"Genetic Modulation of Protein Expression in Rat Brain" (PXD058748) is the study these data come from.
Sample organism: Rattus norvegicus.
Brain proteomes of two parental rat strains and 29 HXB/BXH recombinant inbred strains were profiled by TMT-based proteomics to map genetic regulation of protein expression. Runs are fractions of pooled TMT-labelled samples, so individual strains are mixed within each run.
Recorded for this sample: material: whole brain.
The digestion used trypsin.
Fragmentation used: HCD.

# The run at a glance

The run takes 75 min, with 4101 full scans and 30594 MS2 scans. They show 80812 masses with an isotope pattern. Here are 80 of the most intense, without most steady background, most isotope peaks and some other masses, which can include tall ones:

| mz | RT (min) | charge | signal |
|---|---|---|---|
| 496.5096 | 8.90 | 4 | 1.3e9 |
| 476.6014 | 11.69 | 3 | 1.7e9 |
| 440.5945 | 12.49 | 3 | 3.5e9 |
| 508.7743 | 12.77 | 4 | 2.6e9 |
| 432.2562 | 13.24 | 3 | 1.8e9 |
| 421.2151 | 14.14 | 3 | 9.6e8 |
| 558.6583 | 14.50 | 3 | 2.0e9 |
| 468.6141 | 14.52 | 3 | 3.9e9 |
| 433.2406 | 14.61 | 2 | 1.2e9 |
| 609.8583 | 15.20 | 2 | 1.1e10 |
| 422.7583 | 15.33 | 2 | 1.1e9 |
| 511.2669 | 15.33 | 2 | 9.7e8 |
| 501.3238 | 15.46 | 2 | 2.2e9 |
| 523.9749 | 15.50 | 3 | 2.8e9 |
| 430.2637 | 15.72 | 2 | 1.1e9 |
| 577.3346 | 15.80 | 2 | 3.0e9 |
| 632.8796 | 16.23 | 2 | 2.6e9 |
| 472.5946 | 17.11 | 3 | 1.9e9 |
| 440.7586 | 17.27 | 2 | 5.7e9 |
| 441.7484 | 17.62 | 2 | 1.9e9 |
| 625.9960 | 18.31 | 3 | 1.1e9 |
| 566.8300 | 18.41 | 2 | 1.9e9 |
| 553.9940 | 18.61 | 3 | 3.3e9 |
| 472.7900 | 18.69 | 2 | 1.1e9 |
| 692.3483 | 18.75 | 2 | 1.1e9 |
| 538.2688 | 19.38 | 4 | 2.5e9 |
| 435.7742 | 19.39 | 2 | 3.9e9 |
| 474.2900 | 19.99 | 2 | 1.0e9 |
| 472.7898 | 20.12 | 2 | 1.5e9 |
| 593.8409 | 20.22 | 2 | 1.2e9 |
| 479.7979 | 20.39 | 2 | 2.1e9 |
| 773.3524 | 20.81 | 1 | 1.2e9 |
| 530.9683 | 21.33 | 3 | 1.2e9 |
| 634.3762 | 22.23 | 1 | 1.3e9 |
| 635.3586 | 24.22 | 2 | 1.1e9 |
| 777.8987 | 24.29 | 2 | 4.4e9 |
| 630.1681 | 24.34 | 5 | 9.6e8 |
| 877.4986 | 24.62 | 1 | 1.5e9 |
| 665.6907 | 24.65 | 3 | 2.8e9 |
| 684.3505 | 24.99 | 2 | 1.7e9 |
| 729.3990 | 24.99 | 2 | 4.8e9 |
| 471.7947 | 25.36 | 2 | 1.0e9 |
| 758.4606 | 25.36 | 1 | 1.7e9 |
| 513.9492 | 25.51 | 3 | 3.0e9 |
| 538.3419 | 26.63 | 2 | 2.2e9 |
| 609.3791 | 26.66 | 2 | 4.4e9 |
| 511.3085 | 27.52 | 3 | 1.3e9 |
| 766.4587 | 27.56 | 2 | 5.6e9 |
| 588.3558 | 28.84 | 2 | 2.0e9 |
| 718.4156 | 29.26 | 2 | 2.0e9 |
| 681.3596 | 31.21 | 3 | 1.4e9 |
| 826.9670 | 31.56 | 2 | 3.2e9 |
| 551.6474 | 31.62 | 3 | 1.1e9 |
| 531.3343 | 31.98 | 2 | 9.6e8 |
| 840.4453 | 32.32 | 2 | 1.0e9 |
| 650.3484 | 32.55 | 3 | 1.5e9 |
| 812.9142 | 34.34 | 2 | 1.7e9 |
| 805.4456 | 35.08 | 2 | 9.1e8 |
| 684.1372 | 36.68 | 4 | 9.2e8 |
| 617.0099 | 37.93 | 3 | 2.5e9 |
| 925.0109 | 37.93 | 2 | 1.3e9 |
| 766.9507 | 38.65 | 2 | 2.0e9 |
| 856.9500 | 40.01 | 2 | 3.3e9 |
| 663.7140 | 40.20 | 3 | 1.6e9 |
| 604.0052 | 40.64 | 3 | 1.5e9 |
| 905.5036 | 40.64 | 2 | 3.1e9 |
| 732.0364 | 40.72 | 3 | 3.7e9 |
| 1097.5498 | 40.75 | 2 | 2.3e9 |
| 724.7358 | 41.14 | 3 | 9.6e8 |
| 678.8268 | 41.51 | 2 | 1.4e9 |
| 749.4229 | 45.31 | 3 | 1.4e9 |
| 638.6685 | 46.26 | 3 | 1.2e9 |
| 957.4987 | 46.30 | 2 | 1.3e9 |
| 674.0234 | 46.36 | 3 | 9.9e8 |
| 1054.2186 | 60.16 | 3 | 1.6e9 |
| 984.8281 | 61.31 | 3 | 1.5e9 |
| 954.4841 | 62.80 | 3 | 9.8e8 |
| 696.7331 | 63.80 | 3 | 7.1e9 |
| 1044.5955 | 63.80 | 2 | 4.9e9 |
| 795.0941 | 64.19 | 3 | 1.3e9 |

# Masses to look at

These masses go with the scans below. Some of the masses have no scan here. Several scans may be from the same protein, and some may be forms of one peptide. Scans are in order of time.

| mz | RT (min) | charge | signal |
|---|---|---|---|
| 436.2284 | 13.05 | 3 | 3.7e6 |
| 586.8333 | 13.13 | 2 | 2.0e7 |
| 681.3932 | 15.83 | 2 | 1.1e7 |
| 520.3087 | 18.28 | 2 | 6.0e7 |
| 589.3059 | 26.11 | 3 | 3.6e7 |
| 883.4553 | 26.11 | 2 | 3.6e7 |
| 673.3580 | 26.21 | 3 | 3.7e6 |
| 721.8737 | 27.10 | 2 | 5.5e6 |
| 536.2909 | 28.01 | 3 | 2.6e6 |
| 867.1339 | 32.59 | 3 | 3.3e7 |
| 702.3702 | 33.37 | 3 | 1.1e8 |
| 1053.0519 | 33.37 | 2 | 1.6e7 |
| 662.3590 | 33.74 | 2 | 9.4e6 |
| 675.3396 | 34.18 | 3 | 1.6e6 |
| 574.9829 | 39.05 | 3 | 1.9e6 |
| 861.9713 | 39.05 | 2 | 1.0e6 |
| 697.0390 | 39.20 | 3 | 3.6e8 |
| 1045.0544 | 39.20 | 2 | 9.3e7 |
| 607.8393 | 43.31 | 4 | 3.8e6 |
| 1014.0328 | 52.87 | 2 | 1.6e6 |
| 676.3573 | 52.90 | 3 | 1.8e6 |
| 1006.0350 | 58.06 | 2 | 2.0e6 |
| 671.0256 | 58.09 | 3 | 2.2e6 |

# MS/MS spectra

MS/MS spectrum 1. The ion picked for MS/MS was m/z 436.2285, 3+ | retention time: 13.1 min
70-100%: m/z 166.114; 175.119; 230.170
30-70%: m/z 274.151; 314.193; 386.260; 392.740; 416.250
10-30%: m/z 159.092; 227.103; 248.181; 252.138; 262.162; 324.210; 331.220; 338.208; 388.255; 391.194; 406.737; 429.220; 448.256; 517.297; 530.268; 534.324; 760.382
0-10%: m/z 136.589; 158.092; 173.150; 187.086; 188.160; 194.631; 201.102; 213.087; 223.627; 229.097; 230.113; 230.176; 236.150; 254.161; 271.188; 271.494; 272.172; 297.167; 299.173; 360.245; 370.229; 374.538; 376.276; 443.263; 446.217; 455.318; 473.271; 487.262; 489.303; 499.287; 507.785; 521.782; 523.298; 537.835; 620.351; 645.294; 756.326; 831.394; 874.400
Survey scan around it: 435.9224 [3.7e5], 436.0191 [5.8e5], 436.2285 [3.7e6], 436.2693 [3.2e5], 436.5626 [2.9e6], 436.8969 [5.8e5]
Fragment ions: 158.092 y1-NH3; 159.092 imm(W); 166.114 y2 2+; 175.119 y1; 223.627 y3 2+; 230.113 TQ internal; 230.170 cleaved tag; 274.151 y4 2+; 314.193 y2-NH3; 331.220 y2; 388.255 a1; 416.250 b1; 429.220 y3-NH3; 446.217 y7 2+; 489.303 a2; 499.287 b2-H2O; 517.297 b2; 530.268 y4-NH3; 645.294 y5-NH3; 760.382 b4; 874.400 y7-NH3
Top hit: (tmt)-WTQDTDRR
ID confidence: secure, 99%
Alternatives: none

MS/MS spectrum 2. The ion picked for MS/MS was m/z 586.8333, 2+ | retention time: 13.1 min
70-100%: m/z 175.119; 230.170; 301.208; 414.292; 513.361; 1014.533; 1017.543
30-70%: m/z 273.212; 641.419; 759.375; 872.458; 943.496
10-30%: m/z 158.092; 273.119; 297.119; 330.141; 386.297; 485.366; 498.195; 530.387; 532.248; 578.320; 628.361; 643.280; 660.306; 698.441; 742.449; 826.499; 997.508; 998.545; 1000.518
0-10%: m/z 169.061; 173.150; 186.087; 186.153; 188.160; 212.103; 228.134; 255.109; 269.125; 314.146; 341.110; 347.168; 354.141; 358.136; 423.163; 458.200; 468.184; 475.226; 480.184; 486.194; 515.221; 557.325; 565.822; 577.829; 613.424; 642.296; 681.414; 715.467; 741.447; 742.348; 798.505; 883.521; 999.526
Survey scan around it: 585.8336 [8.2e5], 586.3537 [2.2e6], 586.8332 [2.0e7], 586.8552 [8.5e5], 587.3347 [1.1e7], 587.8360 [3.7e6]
Fragment ions: 158.092 y1-NH3; 175.119 y1; 186.087 QG internal; 228.134 VQ internal; 230.170 cleaved tag; 273.119 y2-NH3; 273.212 a1; 301.208 b1; 314.146 QGQ internal; 330.141 y3-NH3; 347.168 y3; 358.136 GQGD internal; 386.297 a2; 414.292 b2; 458.200 y4-NH3; 475.226 y4; 485.366 a3; 513.361 b3; 515.221 y5-NH3; 532.248 y5; 577.829 precursor-H2O 2+; 578.320 precursor-NH3 2+; 613.424 a4; 641.419 b4; 642.296 y6-H2O; 643.280 y6-NH3; 660.306 y6; 681.414 b5-NH3; 698.441 b5; 742.348 y7-NH3; 759.375 y7; 798.505 a6; 826.499 b6; 872.458 y8; 883.521 b7; 998.545 b8
Top hit: (tmt)-AIVQGQGDR
ID confidence: secure, 99%
Alternatives: none

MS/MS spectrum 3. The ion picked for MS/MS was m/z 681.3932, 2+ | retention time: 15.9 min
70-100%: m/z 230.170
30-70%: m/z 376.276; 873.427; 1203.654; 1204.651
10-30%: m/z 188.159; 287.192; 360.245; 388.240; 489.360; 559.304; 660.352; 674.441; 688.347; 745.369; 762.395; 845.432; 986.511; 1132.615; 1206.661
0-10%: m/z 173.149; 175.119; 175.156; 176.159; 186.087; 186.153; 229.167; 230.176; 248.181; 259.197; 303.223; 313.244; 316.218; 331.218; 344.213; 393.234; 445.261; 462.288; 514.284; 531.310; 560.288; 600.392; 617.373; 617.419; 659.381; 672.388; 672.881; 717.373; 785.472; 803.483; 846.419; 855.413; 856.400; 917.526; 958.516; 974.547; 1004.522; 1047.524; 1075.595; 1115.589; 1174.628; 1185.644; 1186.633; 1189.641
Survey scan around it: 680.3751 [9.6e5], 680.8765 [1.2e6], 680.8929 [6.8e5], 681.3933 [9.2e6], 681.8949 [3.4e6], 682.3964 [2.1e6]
Fragment ions: 186.087 GQ internal; 230.170 cleaved tag; 259.197 a1; 287.192 b1; 360.245 a2; 376.276 y1; 388.240 b2; 445.261 b3; 489.360 y2; 531.310 a4; 559.304 b4; 600.392 y3-NH3; 617.419 y3; 660.352 a5; 672.388 precursor-H2O 2+; 672.881 precursor-NH3 2+; 674.441 y4; 688.347 b5; 717.373 a6; 745.369 b6; 785.472 y5-H2O; 803.483 y5; 845.432 a7; 855.413 b7-H2O; 856.400 b7-NH3; 873.427 b7; 917.526 y6; 958.516 a8; 974.547 y7; 986.511 b8; 1075.595 y8
Top hit: (tmt)-GTGNEGQLK(tmt)
ID confidence: secure, 99%
Alternatives: none

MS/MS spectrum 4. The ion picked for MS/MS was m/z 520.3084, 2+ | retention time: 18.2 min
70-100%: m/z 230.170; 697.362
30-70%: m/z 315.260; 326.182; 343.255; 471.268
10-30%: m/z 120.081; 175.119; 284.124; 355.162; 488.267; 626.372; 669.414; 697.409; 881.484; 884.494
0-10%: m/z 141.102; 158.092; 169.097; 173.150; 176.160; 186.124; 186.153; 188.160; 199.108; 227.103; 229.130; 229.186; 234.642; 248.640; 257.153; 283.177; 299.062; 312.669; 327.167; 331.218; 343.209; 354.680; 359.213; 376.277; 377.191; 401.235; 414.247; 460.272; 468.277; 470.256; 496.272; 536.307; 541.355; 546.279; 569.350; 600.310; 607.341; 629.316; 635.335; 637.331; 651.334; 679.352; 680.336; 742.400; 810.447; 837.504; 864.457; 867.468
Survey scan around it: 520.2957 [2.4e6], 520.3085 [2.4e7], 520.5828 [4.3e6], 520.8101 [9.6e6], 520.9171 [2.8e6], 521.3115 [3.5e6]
Fragment ions: 141.102 AP-CO internal; 158.092 y1-NH3; 169.097 AP internal; 175.119 y1; 199.108 PE-CO internal; 227.103 PE internal; 229.130 y2-NH3; 230.170 cleaved tag; 284.124 PEG internal; 315.260 a1; 326.182 y3-NH3; 343.209 y3; 343.255 b1; 355.162 PEGA internal; 414.247 y4; 471.268 y5; 541.355 a3; 569.350 b3; 600.310 y6; 626.372 b4; 669.414 a5; 679.352 y7-H2O; 680.336 y7-NH3; 697.362 y7; 697.409 b5
Top hit: (tmt)-LPEGAPAR
ID confidence: secure, 99%
Alternatives: none

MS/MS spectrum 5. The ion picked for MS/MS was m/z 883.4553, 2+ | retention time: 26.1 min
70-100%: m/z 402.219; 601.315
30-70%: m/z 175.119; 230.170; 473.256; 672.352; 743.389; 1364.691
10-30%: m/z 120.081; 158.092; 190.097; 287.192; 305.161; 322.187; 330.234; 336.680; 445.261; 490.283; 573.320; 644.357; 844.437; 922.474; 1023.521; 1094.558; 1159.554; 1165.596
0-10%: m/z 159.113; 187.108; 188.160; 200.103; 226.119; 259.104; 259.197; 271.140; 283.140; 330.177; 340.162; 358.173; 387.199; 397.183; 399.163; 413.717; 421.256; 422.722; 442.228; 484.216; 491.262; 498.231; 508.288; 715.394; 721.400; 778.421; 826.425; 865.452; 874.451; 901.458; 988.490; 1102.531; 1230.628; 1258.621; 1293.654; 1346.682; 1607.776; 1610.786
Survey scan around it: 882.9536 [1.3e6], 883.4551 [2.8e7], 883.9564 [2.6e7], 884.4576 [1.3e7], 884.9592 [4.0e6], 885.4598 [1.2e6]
Fragment ions: 120.081 imm(F); 158.092 y1-NH3; 159.113 VS-CO internal; 175.119 y1; 187.108 VS internal; 200.103 AQ internal; 230.170 cleaved tag; 259.104 GSGG internal; 259.197 a1; 271.140 AQA internal; 287.192 b1; 305.161 y2-NH3; 322.187 y2; 402.219 b2; 421.256 y3; 445.261 a3; 473.256 b3; 490.283 y4-H2O; 491.262 y4-NH3; 508.288 y4; 573.320 a4; 601.315 b4; 644.357 a5; 672.352 b5; 715.394 a6; 721.400 y7; 743.389 b6; 778.421 y8; 826.425 b7-H2O; 844.437 b7; 865.452 y9; 874.451 precursor-H2O 2+; 901.458 b8; 922.474 y10; 988.490 b9; 1023.521 y11; 1094.558 y12; 1102.531 b11; 1159.554 b12; 1165.596 y13; 1230.628 a13; 1258.621 b13; 1293.654 y14; 1346.682 y15-H2O; 1364.691 y15
Top hit: (tmt)-GDAQAATGSGGGVSVFR
ID confidence: secure, 99%
Alternatives: none

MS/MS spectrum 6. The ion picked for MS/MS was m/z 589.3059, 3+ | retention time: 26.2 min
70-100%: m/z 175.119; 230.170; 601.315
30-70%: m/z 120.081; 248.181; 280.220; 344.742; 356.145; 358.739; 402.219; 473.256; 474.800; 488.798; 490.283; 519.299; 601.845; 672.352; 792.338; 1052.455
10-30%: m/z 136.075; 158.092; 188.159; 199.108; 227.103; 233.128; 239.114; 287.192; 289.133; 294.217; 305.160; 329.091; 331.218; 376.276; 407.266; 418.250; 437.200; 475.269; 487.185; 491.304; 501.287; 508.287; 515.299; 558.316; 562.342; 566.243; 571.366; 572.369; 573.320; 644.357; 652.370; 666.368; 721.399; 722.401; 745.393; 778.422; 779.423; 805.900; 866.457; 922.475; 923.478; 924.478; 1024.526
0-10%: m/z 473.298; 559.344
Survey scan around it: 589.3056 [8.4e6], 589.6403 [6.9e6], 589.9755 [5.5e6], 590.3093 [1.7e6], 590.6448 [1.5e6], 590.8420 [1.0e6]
Same neutral mass as scan 5, in a different charge state and at about the same time. Recurring here: scan 5's b3, b4, b5, y1, y4, y7, y8 and y10.
Fragment ions: 120.081 imm(F); 158.092 y1-NH3; 175.119 y1; 230.170 cleaved tag; 287.192 b1; 305.160 y2-NH3; 402.219 b2; 473.256 b3; 490.283 y4-H2O; 508.287 y4; 573.320 a4; 601.315 b4; 644.357 a5; 672.352 b5; 721.399 y7; 778.422 y8; 922.475 y10
Top hit: (tmt)-GDAQAATGSGGGVSVFR
ID confidence: secure, 99%
Alternatives: none

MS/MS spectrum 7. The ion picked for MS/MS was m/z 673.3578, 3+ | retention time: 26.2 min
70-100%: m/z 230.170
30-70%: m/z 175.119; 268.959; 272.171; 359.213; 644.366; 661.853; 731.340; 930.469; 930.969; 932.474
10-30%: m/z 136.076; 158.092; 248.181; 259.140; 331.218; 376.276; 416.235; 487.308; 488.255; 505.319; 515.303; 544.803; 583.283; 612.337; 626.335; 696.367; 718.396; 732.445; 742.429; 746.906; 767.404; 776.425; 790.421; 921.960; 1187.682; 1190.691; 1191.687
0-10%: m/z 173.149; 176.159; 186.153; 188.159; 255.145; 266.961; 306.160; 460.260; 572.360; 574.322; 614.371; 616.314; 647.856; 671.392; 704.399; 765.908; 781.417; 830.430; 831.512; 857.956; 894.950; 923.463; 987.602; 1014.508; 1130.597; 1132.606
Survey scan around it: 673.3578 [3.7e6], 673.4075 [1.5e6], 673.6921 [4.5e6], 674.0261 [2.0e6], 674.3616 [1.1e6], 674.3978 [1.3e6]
Fragment ions: 136.076 imm(Y); 158.092 y1-NH3; 175.119 y1; 230.170 cleaved tag; 259.140 y2-NH3; 331.218 a1; 359.213 b1; 460.260 a2; 488.255 b2; 544.803 b5 2+; 583.283 y5; 616.314 b3; 626.335 b6 2+; 644.366 y9 2+; 661.853 b7 2+; 696.367 y6; 718.396 b8 2+; 731.340 b4; 746.906 b9 2+; 765.908 y11 2+; 767.404 y7; 781.417 b10-H2O 2+; 790.421 b10 2+; 830.430 y12 2+; 930.469 y8
Top hit: (tmt)-EEQDK(tmt)YAIGSYTR
ID confidence: secure, 99%
Alternatives: none
Probable second peptide in the scan: (tmt)-EGVVGAVEK(tmt), charge 2, m/z 673.41; its peaks: 376.276 y1; 416.235 b2; 505.319 y2; 515.303 b3; 614.371 b4; 671.392 b5; 732.445 y5; 742.429 b6; 831.512 y6; 987.602 y8

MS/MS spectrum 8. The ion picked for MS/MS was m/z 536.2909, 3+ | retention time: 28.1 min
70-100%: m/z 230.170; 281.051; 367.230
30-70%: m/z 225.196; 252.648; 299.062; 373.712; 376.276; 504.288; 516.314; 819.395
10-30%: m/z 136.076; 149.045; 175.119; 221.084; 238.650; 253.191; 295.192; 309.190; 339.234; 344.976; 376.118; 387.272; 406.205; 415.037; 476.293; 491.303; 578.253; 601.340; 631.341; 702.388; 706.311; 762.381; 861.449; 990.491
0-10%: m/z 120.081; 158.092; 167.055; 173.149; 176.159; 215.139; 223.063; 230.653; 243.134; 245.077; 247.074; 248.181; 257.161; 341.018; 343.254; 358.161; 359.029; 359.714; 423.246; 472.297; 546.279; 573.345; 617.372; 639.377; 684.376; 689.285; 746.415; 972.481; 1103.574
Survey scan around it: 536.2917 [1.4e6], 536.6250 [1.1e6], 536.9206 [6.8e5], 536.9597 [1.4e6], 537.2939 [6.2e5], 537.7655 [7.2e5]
Fragment ions: 158.092 y1-NH3; 175.119 y1; 215.139 LE-CO internal; 230.170 cleaved tag; 243.134 LE internal; 245.077 DE internal; 247.074 MD internal; 252.648 b2 2+; 257.161 y2-NH3; 309.190 b3 2+; 339.234 a1; 358.161 DEL internal; 367.230 b1; 373.712 b4 2+; 376.118 MDE internal; 387.272 y3; 423.246 b5 2+; 476.293 a2; 504.288 b2; 516.314 y4; 546.279 b7 2+; 617.372 b3; 631.341 y5; 746.415 b4; 762.381 y6; 861.449 y7; 972.481 y8-H2O; 990.491 y8; 1103.574 y9
Top hit: (tmt)-HHLEVMDELVR
ID confidence: secure, 99%
Alternatives: none

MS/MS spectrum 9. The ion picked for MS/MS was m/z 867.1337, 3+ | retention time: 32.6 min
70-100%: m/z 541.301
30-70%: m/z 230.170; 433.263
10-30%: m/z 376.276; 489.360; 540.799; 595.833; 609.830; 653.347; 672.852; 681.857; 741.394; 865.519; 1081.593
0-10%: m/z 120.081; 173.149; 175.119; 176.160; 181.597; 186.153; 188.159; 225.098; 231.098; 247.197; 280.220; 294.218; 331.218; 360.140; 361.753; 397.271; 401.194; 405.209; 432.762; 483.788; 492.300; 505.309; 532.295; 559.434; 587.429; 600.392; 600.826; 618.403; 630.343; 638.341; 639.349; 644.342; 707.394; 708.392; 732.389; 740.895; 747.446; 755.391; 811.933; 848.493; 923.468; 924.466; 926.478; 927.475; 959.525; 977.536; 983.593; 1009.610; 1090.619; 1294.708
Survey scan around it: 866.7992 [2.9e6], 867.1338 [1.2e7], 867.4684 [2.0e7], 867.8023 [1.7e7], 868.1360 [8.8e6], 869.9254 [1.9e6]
Fragment ions: 120.081 imm(F); 225.098 HS internal; 230.170 cleaved tag; 231.098 ET internal; 294.218 b1 2+; 360.140 ETE internal; 376.276 y1; 433.263 b3 2+; 483.788 b4 2+; 489.360 y2; 532.295 b5-H2O 2+; 541.301 b5 2+; 559.434 a1; 587.429 b1; 600.392 y3-H2O; 600.826 b6-H2O 2+; 609.830 b6 2+; 618.403 y3; 639.349 y9-NH3 2+; 644.342 b7-H2O 2+; 653.347 b7 2+; 672.852 b8-H2O 2+; 681.857 b8 2+; 747.446 y4; 755.391 b9 2+; 811.933 b10 2+; 848.493 y5; 865.519 b3; 959.525 y6-H2O; 977.536 y6; 1081.593 b5; 1090.619 y7; 1294.708 y9
Top hit: (tmt)-K(tmt)YDTDHSGFIETEELK(tmt)
ID confidence: secure, 99%
Alternatives: none

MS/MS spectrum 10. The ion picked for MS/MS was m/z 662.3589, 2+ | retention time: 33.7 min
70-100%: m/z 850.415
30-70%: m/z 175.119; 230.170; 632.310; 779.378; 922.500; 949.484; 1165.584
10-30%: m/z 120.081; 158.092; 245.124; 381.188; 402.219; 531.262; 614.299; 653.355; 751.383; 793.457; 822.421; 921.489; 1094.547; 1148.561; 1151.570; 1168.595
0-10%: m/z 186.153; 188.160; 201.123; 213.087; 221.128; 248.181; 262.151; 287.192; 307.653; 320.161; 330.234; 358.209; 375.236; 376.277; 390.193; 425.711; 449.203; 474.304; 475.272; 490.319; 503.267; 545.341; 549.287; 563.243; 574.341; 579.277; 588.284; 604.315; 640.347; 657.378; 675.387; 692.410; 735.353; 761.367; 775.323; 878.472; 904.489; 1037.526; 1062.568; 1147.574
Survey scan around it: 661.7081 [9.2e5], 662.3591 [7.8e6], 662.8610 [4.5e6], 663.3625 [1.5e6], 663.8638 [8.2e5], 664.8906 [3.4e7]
Fragment ions: 120.081 imm(F); 158.092 y1-NH3; 175.119 y1; 201.123 LS internal; 230.170 cleaved tag; 245.124 y2-NH3; 262.151 y2; 287.192 b1; 320.161 TFA internal; 358.209 y3-NH3; 375.236 y3; 402.219 b2; 449.203 ETFA internal; 474.304 y4; 503.267 a3; 531.262 b3; 545.341 y5; 604.315 a4; 614.299 b4-H2O; 632.310 b4; 653.355 precursor-H2O 2+; 675.387 y6-NH3; 692.410 y6; 751.383 a5; 761.367 b5-H2O; 779.378 b5; 793.457 y7; 822.421 a6; 850.415 b6; 904.489 y8-H2O; 921.489 a7; 922.500 y8; 949.484 b7; 1037.526 y9; 1062.568 b8
Top hit: (tmt)-GDETFAVLSR
ID confidence: secure, 99%
Alternatives: none

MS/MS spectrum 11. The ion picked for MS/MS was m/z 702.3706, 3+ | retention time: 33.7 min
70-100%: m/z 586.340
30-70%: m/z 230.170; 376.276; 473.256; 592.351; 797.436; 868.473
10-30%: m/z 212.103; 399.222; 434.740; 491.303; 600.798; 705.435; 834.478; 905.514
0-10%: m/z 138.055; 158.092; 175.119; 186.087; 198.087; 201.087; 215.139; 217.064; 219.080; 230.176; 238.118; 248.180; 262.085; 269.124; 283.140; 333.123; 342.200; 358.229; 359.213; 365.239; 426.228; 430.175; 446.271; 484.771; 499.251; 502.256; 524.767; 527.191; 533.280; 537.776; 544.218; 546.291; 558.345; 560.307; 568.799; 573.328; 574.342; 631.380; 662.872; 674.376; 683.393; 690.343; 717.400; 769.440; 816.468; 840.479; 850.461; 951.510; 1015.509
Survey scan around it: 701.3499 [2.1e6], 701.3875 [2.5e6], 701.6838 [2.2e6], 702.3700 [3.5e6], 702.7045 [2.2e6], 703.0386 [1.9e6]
Fragment ions: 158.092 NA-CO internal; 186.087 NA internal; 201.087 AE internal; 212.103 PN internal; 215.139 IT internal; 219.080 AM(ox) internal; 230.170 cleaved tag; 262.085 M(ox)N internal; 283.140 PNA internal; 333.123 NAM(ox) internal; 358.229 b1; 376.276 y1; 430.175 PNAM(ox) internal; 473.256 b2; 491.303 y2; 544.218 PNAM(ox)N internal; 558.345 a3; 574.342 y3-H2O; 586.340 b3; 592.351 y3; 683.393 b4; 705.435 y4; 769.440 a5; 797.436 b5; 816.468 y5-H2O; 834.478 y5; 840.479 a6; 850.461 b6-H2O; 868.473 b6; 905.514 y6; 951.510 b7-CH4SO; 1015.509 b7
Top hit: (tmt)-QDLPNAM(ox)NAAEITDK(tmt)
ID confidence: secure, 99%
Alternatives: none

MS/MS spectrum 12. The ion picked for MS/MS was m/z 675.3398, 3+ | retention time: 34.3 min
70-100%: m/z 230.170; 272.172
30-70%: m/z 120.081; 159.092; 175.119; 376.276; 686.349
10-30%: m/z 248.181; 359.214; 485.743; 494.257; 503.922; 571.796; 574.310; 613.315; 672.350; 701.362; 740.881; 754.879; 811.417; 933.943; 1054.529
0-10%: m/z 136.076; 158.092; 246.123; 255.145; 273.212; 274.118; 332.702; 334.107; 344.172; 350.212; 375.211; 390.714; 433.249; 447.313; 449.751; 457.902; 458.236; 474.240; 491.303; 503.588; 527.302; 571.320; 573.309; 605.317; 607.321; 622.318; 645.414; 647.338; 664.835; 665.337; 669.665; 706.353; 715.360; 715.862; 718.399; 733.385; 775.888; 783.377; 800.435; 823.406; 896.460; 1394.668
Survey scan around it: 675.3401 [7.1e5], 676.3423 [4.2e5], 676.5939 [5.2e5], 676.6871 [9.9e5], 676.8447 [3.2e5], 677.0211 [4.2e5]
Fragment ions: 120.081 imm(F); 158.092 y1-NH3; 159.092 imm(W); 175.119 y1; 230.170 cleaved tag; 344.172 y2-NH3; 359.214 b1; 474.240 b2; 485.743 b6 2+; 613.315 b3-NH3; 664.835 b10 2+; 665.337 b10 2+ isotope; 669.665 precursor-NH3 3+; 706.353 b11-H2O 2+; 715.360 b11 2+; 715.862 b11 2+ isotope; 775.888 y13 2+; 783.377 y6; 823.406 b13-H2O 2+; 896.460 y7; 1054.529 y9; 1394.668 y12
Top hit: (tmt)-EDRPQDGTLSTFSWR
ID confidence: secure, 99%
Alternatives: none

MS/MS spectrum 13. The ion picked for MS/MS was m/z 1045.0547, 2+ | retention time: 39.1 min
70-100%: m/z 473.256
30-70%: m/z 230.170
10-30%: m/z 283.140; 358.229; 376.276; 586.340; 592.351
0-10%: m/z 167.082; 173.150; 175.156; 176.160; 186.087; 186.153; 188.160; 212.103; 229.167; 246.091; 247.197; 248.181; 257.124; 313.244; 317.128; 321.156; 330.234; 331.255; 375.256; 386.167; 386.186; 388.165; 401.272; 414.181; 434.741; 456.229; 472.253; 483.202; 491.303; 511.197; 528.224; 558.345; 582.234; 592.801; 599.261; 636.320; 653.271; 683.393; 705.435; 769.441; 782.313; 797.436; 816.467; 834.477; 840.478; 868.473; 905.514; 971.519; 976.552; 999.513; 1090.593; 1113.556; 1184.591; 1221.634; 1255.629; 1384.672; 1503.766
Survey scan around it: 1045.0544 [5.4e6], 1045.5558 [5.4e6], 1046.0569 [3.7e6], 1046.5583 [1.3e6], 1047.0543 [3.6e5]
Against scan 11, this peptide measures about 16.00 Da lighter. Shared peaks include scan 11's b5, b6, y1, y2, y3, y4, y5 and y6. Moved by the same mass: scan 11's b7 to 999.513.
Fragment ions: 186.087 NA internal; 212.103 PN internal; 230.170 cleaved tag; 246.091 MN internal; 257.124 NAA internal; 283.140 PNA internal; 317.128 NAM internal; 330.234 a1; 358.229 b1; 376.276 y1; 386.167 NAAE internal; 388.165 AMNA internal; 414.181 PNAM internal; 456.229 b2-NH3; 473.256 b2; 491.303 y2; 528.224 PNAMN internal; 558.345 a3; 586.340 b3; 592.351 y3; 599.261 PNAMNA internal; 683.393 b4; 705.435 y4; 769.441 a5; 797.436 b5; 816.467 y5-H2O; 834.477 y5; 840.478 a6; 868.473 b6; 905.514 y6; 971.519 a7; 976.552 y7; 999.513 b7; 1090.593 y8; 1113.556 b8; 1184.591 b9; 1221.634 y9; 1255.629 b10; 1384.672 b11; 1503.766 y12
Top hit: (tmt)-QDLPNAMNAAEITDK(tmt)
ID confidence: secure, 99%
Alternatives: none

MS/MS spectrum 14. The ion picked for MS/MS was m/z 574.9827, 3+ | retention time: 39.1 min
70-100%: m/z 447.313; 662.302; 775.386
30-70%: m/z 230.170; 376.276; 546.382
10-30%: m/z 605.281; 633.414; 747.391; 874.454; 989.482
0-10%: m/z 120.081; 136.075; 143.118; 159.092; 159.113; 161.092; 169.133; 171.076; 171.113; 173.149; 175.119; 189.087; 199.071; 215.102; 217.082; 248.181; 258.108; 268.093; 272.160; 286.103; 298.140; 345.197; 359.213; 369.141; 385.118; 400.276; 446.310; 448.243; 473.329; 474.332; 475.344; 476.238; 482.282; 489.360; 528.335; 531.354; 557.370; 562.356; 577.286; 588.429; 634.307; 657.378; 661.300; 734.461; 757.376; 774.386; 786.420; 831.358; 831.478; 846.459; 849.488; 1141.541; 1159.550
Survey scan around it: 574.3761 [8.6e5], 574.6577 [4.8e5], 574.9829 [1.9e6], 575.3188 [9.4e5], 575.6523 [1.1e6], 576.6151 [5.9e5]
Fragment ions: 143.118 GL-CO internal; 161.092 TS-CO internal; 171.076 TS-H2O internal; 171.113 GL internal; 189.087 TS internal; 199.071 DT-H2O internal; 215.102 VD internal; 217.082 DT internal; 230.170 cleaved tag; 345.197 b1; 376.276 y1; 447.313 y2; 448.243 a2; 476.238 b2; 546.382 y3; 577.286 a3; 605.281 b3; 633.414 y4; 634.307 a4; 662.302 b4; 734.461 y5; 747.391 a5; 757.376 b5-H2O; 775.386 b5; 831.478 y6-H2O; 846.459 a6; 849.488 y6; 874.454 b6; 989.482 b7; 1159.550 b9-H2O
Top hit: (tmt)-DMEGLVDTSVAK(tmt)
ID confidence: secure, 99%
Alternatives: none

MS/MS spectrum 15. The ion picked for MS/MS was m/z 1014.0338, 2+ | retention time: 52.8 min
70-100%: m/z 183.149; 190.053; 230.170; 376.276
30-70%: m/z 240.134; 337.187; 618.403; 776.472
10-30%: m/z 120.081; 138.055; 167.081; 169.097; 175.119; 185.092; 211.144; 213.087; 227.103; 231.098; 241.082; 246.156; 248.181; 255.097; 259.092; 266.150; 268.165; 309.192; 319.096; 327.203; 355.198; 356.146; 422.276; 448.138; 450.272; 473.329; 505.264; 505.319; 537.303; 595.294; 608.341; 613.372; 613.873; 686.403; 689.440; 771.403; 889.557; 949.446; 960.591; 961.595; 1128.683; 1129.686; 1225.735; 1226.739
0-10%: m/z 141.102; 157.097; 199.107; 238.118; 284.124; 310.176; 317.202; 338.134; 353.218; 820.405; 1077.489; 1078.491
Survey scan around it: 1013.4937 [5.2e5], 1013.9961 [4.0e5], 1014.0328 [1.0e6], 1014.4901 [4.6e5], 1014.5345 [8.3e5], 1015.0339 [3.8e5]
Fragment ions: 190.053 b1; 230.170 cleaved tag; 240.134 PAA internal; 255.097 b2-CH4SO; 266.150 PPA internal; 268.165 PLG internal; 319.096 b2; 337.187 PPAA internal; 338.134 EEP-H2O internal; 353.218 PAAL internal; 355.198 PLGS internal; 356.146 EEP internal; 376.276 y1; 448.138 b3; 450.272 PPAAL internal; 505.319 y2; 537.303 PPAALS internal; 613.372 y10 2+; 613.873 y10 2+ isotope; 618.403 y3; 689.440 y4; 776.472 y5; 889.557 y6; 960.591 y7; 961.595 y7 isotope; 1128.683 y9; 1129.686 y9 isotope; 1225.735 y10; 1226.739 y10 isotope
Top hit: (ac)-M(ox)EEPLGSPPAALSALEK(tmt)
ID confidence: secure, 99%
Alternatives: none

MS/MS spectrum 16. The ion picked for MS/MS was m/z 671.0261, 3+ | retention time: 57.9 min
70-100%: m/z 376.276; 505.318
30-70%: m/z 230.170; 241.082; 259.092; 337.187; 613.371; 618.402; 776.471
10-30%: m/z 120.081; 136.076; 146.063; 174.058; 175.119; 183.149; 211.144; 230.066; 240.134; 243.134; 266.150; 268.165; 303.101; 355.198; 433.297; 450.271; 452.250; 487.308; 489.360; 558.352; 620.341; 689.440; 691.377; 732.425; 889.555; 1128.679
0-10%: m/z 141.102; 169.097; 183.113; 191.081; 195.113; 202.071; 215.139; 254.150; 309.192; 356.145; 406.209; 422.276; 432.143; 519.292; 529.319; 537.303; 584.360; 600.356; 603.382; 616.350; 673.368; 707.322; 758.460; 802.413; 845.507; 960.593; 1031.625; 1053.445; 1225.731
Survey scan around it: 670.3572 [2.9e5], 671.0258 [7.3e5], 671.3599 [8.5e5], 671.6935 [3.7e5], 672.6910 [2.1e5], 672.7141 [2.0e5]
Against scan 15, this peptide measures about 16.00 Da lighter. Recurring here: scan 15's y3, y4, y5, y6, y7, y9, y10 and y10 2+. Moved by the same mass: scan 15's b1 to 174.058, b2 to 303.101, b3 to 432.143.
Fragment ions: 141.102 PA-CO internal; 146.063 a1; 169.097 PA internal; 174.058 b1; 183.149 PL-CO internal; 195.113 PP internal; 211.144 PL internal; 215.139 LE-CO internal; 230.170 cleaved tag; 240.134 PAA internal; 241.082 EE-H2O internal; 243.134 LE internal; 259.092 EE internal; 266.150 PPA internal; 268.165 PLG internal; 303.101 b2; 337.187 PPAA internal; 355.198 PLGS internal; 356.145 EEP internal; 376.276 y1; 432.143 b3; 450.271 PPAAL internal; 452.250 PLGSP internal; 487.308 y2-H2O; 505.318 y2; 537.303 PPAALS internal; 613.371 y10 2+; 618.402 y3; 689.440 y4; 758.460 y5-H2O; 776.471 y5; 889.555 y6; 960.593 y7; 1031.625 y8; 1128.679 y9; 1225.731 y10
Top hit: (ac)-MEEPLGSPPAALSALEK(tmt)
ID confidence: secure, 99%
Alternatives: none

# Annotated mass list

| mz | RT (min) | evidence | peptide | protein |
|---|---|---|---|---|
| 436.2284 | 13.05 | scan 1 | (tmt)-WTQDTDRR | Gusb |
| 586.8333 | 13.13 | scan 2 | (tmt)-AIVQGQGDR | Tsc2 |
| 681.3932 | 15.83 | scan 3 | (tmt)-GTGNEGQLK(tmt) | Gusb |
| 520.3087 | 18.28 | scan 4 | (tmt)-LPEGAPAR | Kbtbd11 |
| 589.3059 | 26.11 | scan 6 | (tmt)-GDAQAATGSGGGVSVFR | Kbtbd11 |
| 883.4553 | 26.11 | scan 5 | (tmt)-GDAQAATGSGGGVSVFR | Kbtbd11 |
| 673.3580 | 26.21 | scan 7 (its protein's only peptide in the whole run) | (tmt)-EEQDK(tmt)YAIGSYTR | Acat1 (rests on one peptide) |
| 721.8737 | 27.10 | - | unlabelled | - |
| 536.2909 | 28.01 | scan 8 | (tmt)-HHLEVMDELVR | Gusb |
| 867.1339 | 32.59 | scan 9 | (tmt)-K(tmt)YDTDHSGFIETEELK(tmt) | Calb1 |
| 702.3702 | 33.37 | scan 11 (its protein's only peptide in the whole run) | (tmt)-QDLPNAM(ox)NAAEITDK(tmt) | Arf1 (or a close relative) (rests on one peptide) |
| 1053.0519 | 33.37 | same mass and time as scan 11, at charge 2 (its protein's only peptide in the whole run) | (tmt)-QDLPNAM(ox)NAAEITDK(tmt) | Arf1 (or a close relative) (rests on one peptide) |
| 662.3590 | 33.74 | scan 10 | (tmt)-GDETFAVLSR | Protein polybromo-1 (A6KG07) |
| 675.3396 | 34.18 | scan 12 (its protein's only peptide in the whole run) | (tmt)-EDRPQDGTLSTFSWR | Cspg4 (rests on one peptide) |
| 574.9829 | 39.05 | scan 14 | (tmt)-DMEGLVDTSVAK(tmt) | Tsc2 |
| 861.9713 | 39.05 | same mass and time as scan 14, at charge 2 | (tmt)-DMEGLVDTSVAK(tmt) | Tsc2 |
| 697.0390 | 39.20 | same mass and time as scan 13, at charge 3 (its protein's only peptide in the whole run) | (tmt)-QDLPNAMNAAEITDK(tmt) | Arf1 (or a close relative) (rests on one peptide) |
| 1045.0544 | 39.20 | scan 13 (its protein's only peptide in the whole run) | (tmt)-QDLPNAMNAAEITDK(tmt) | Arf1 (or a close relative) (rests on one peptide) |
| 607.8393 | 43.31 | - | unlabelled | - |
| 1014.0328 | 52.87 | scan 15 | (ac)-M(ox)EEPLGSPPAALSALEK(tmt) | Rilpl1 |
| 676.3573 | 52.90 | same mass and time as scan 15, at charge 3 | (ac)-M(ox)EEPLGSPPAALSALEK(tmt) | Rilpl1 |
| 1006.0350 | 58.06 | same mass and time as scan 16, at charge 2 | (ac)-MEEPLGSPPAALSALEK(tmt) | Rilpl1 |
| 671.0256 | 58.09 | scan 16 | (ac)-MEEPLGSPPAALSALEK(tmt) | Rilpl1 |

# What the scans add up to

- Scans 1, 3 and 8: 3 peptides of Beta-glucuronidase (Gusb, P06760). These scans cover residues 111-118, 272-280 and 421-431 of its 648 residues.
- Scans 2 and 14: 2 peptides of Tuberin (Tsc2, P49816). These scans cover residues 107-115 and 1692-1703 of its 1809 residues.
- Scans 4, 5 and 6: 2 peptides of Kelch repeat and BTB domain containing 11 (Kbtbd11, D4A5J1). These scans cover residues 349-356 and 518-534 of its 633 residues.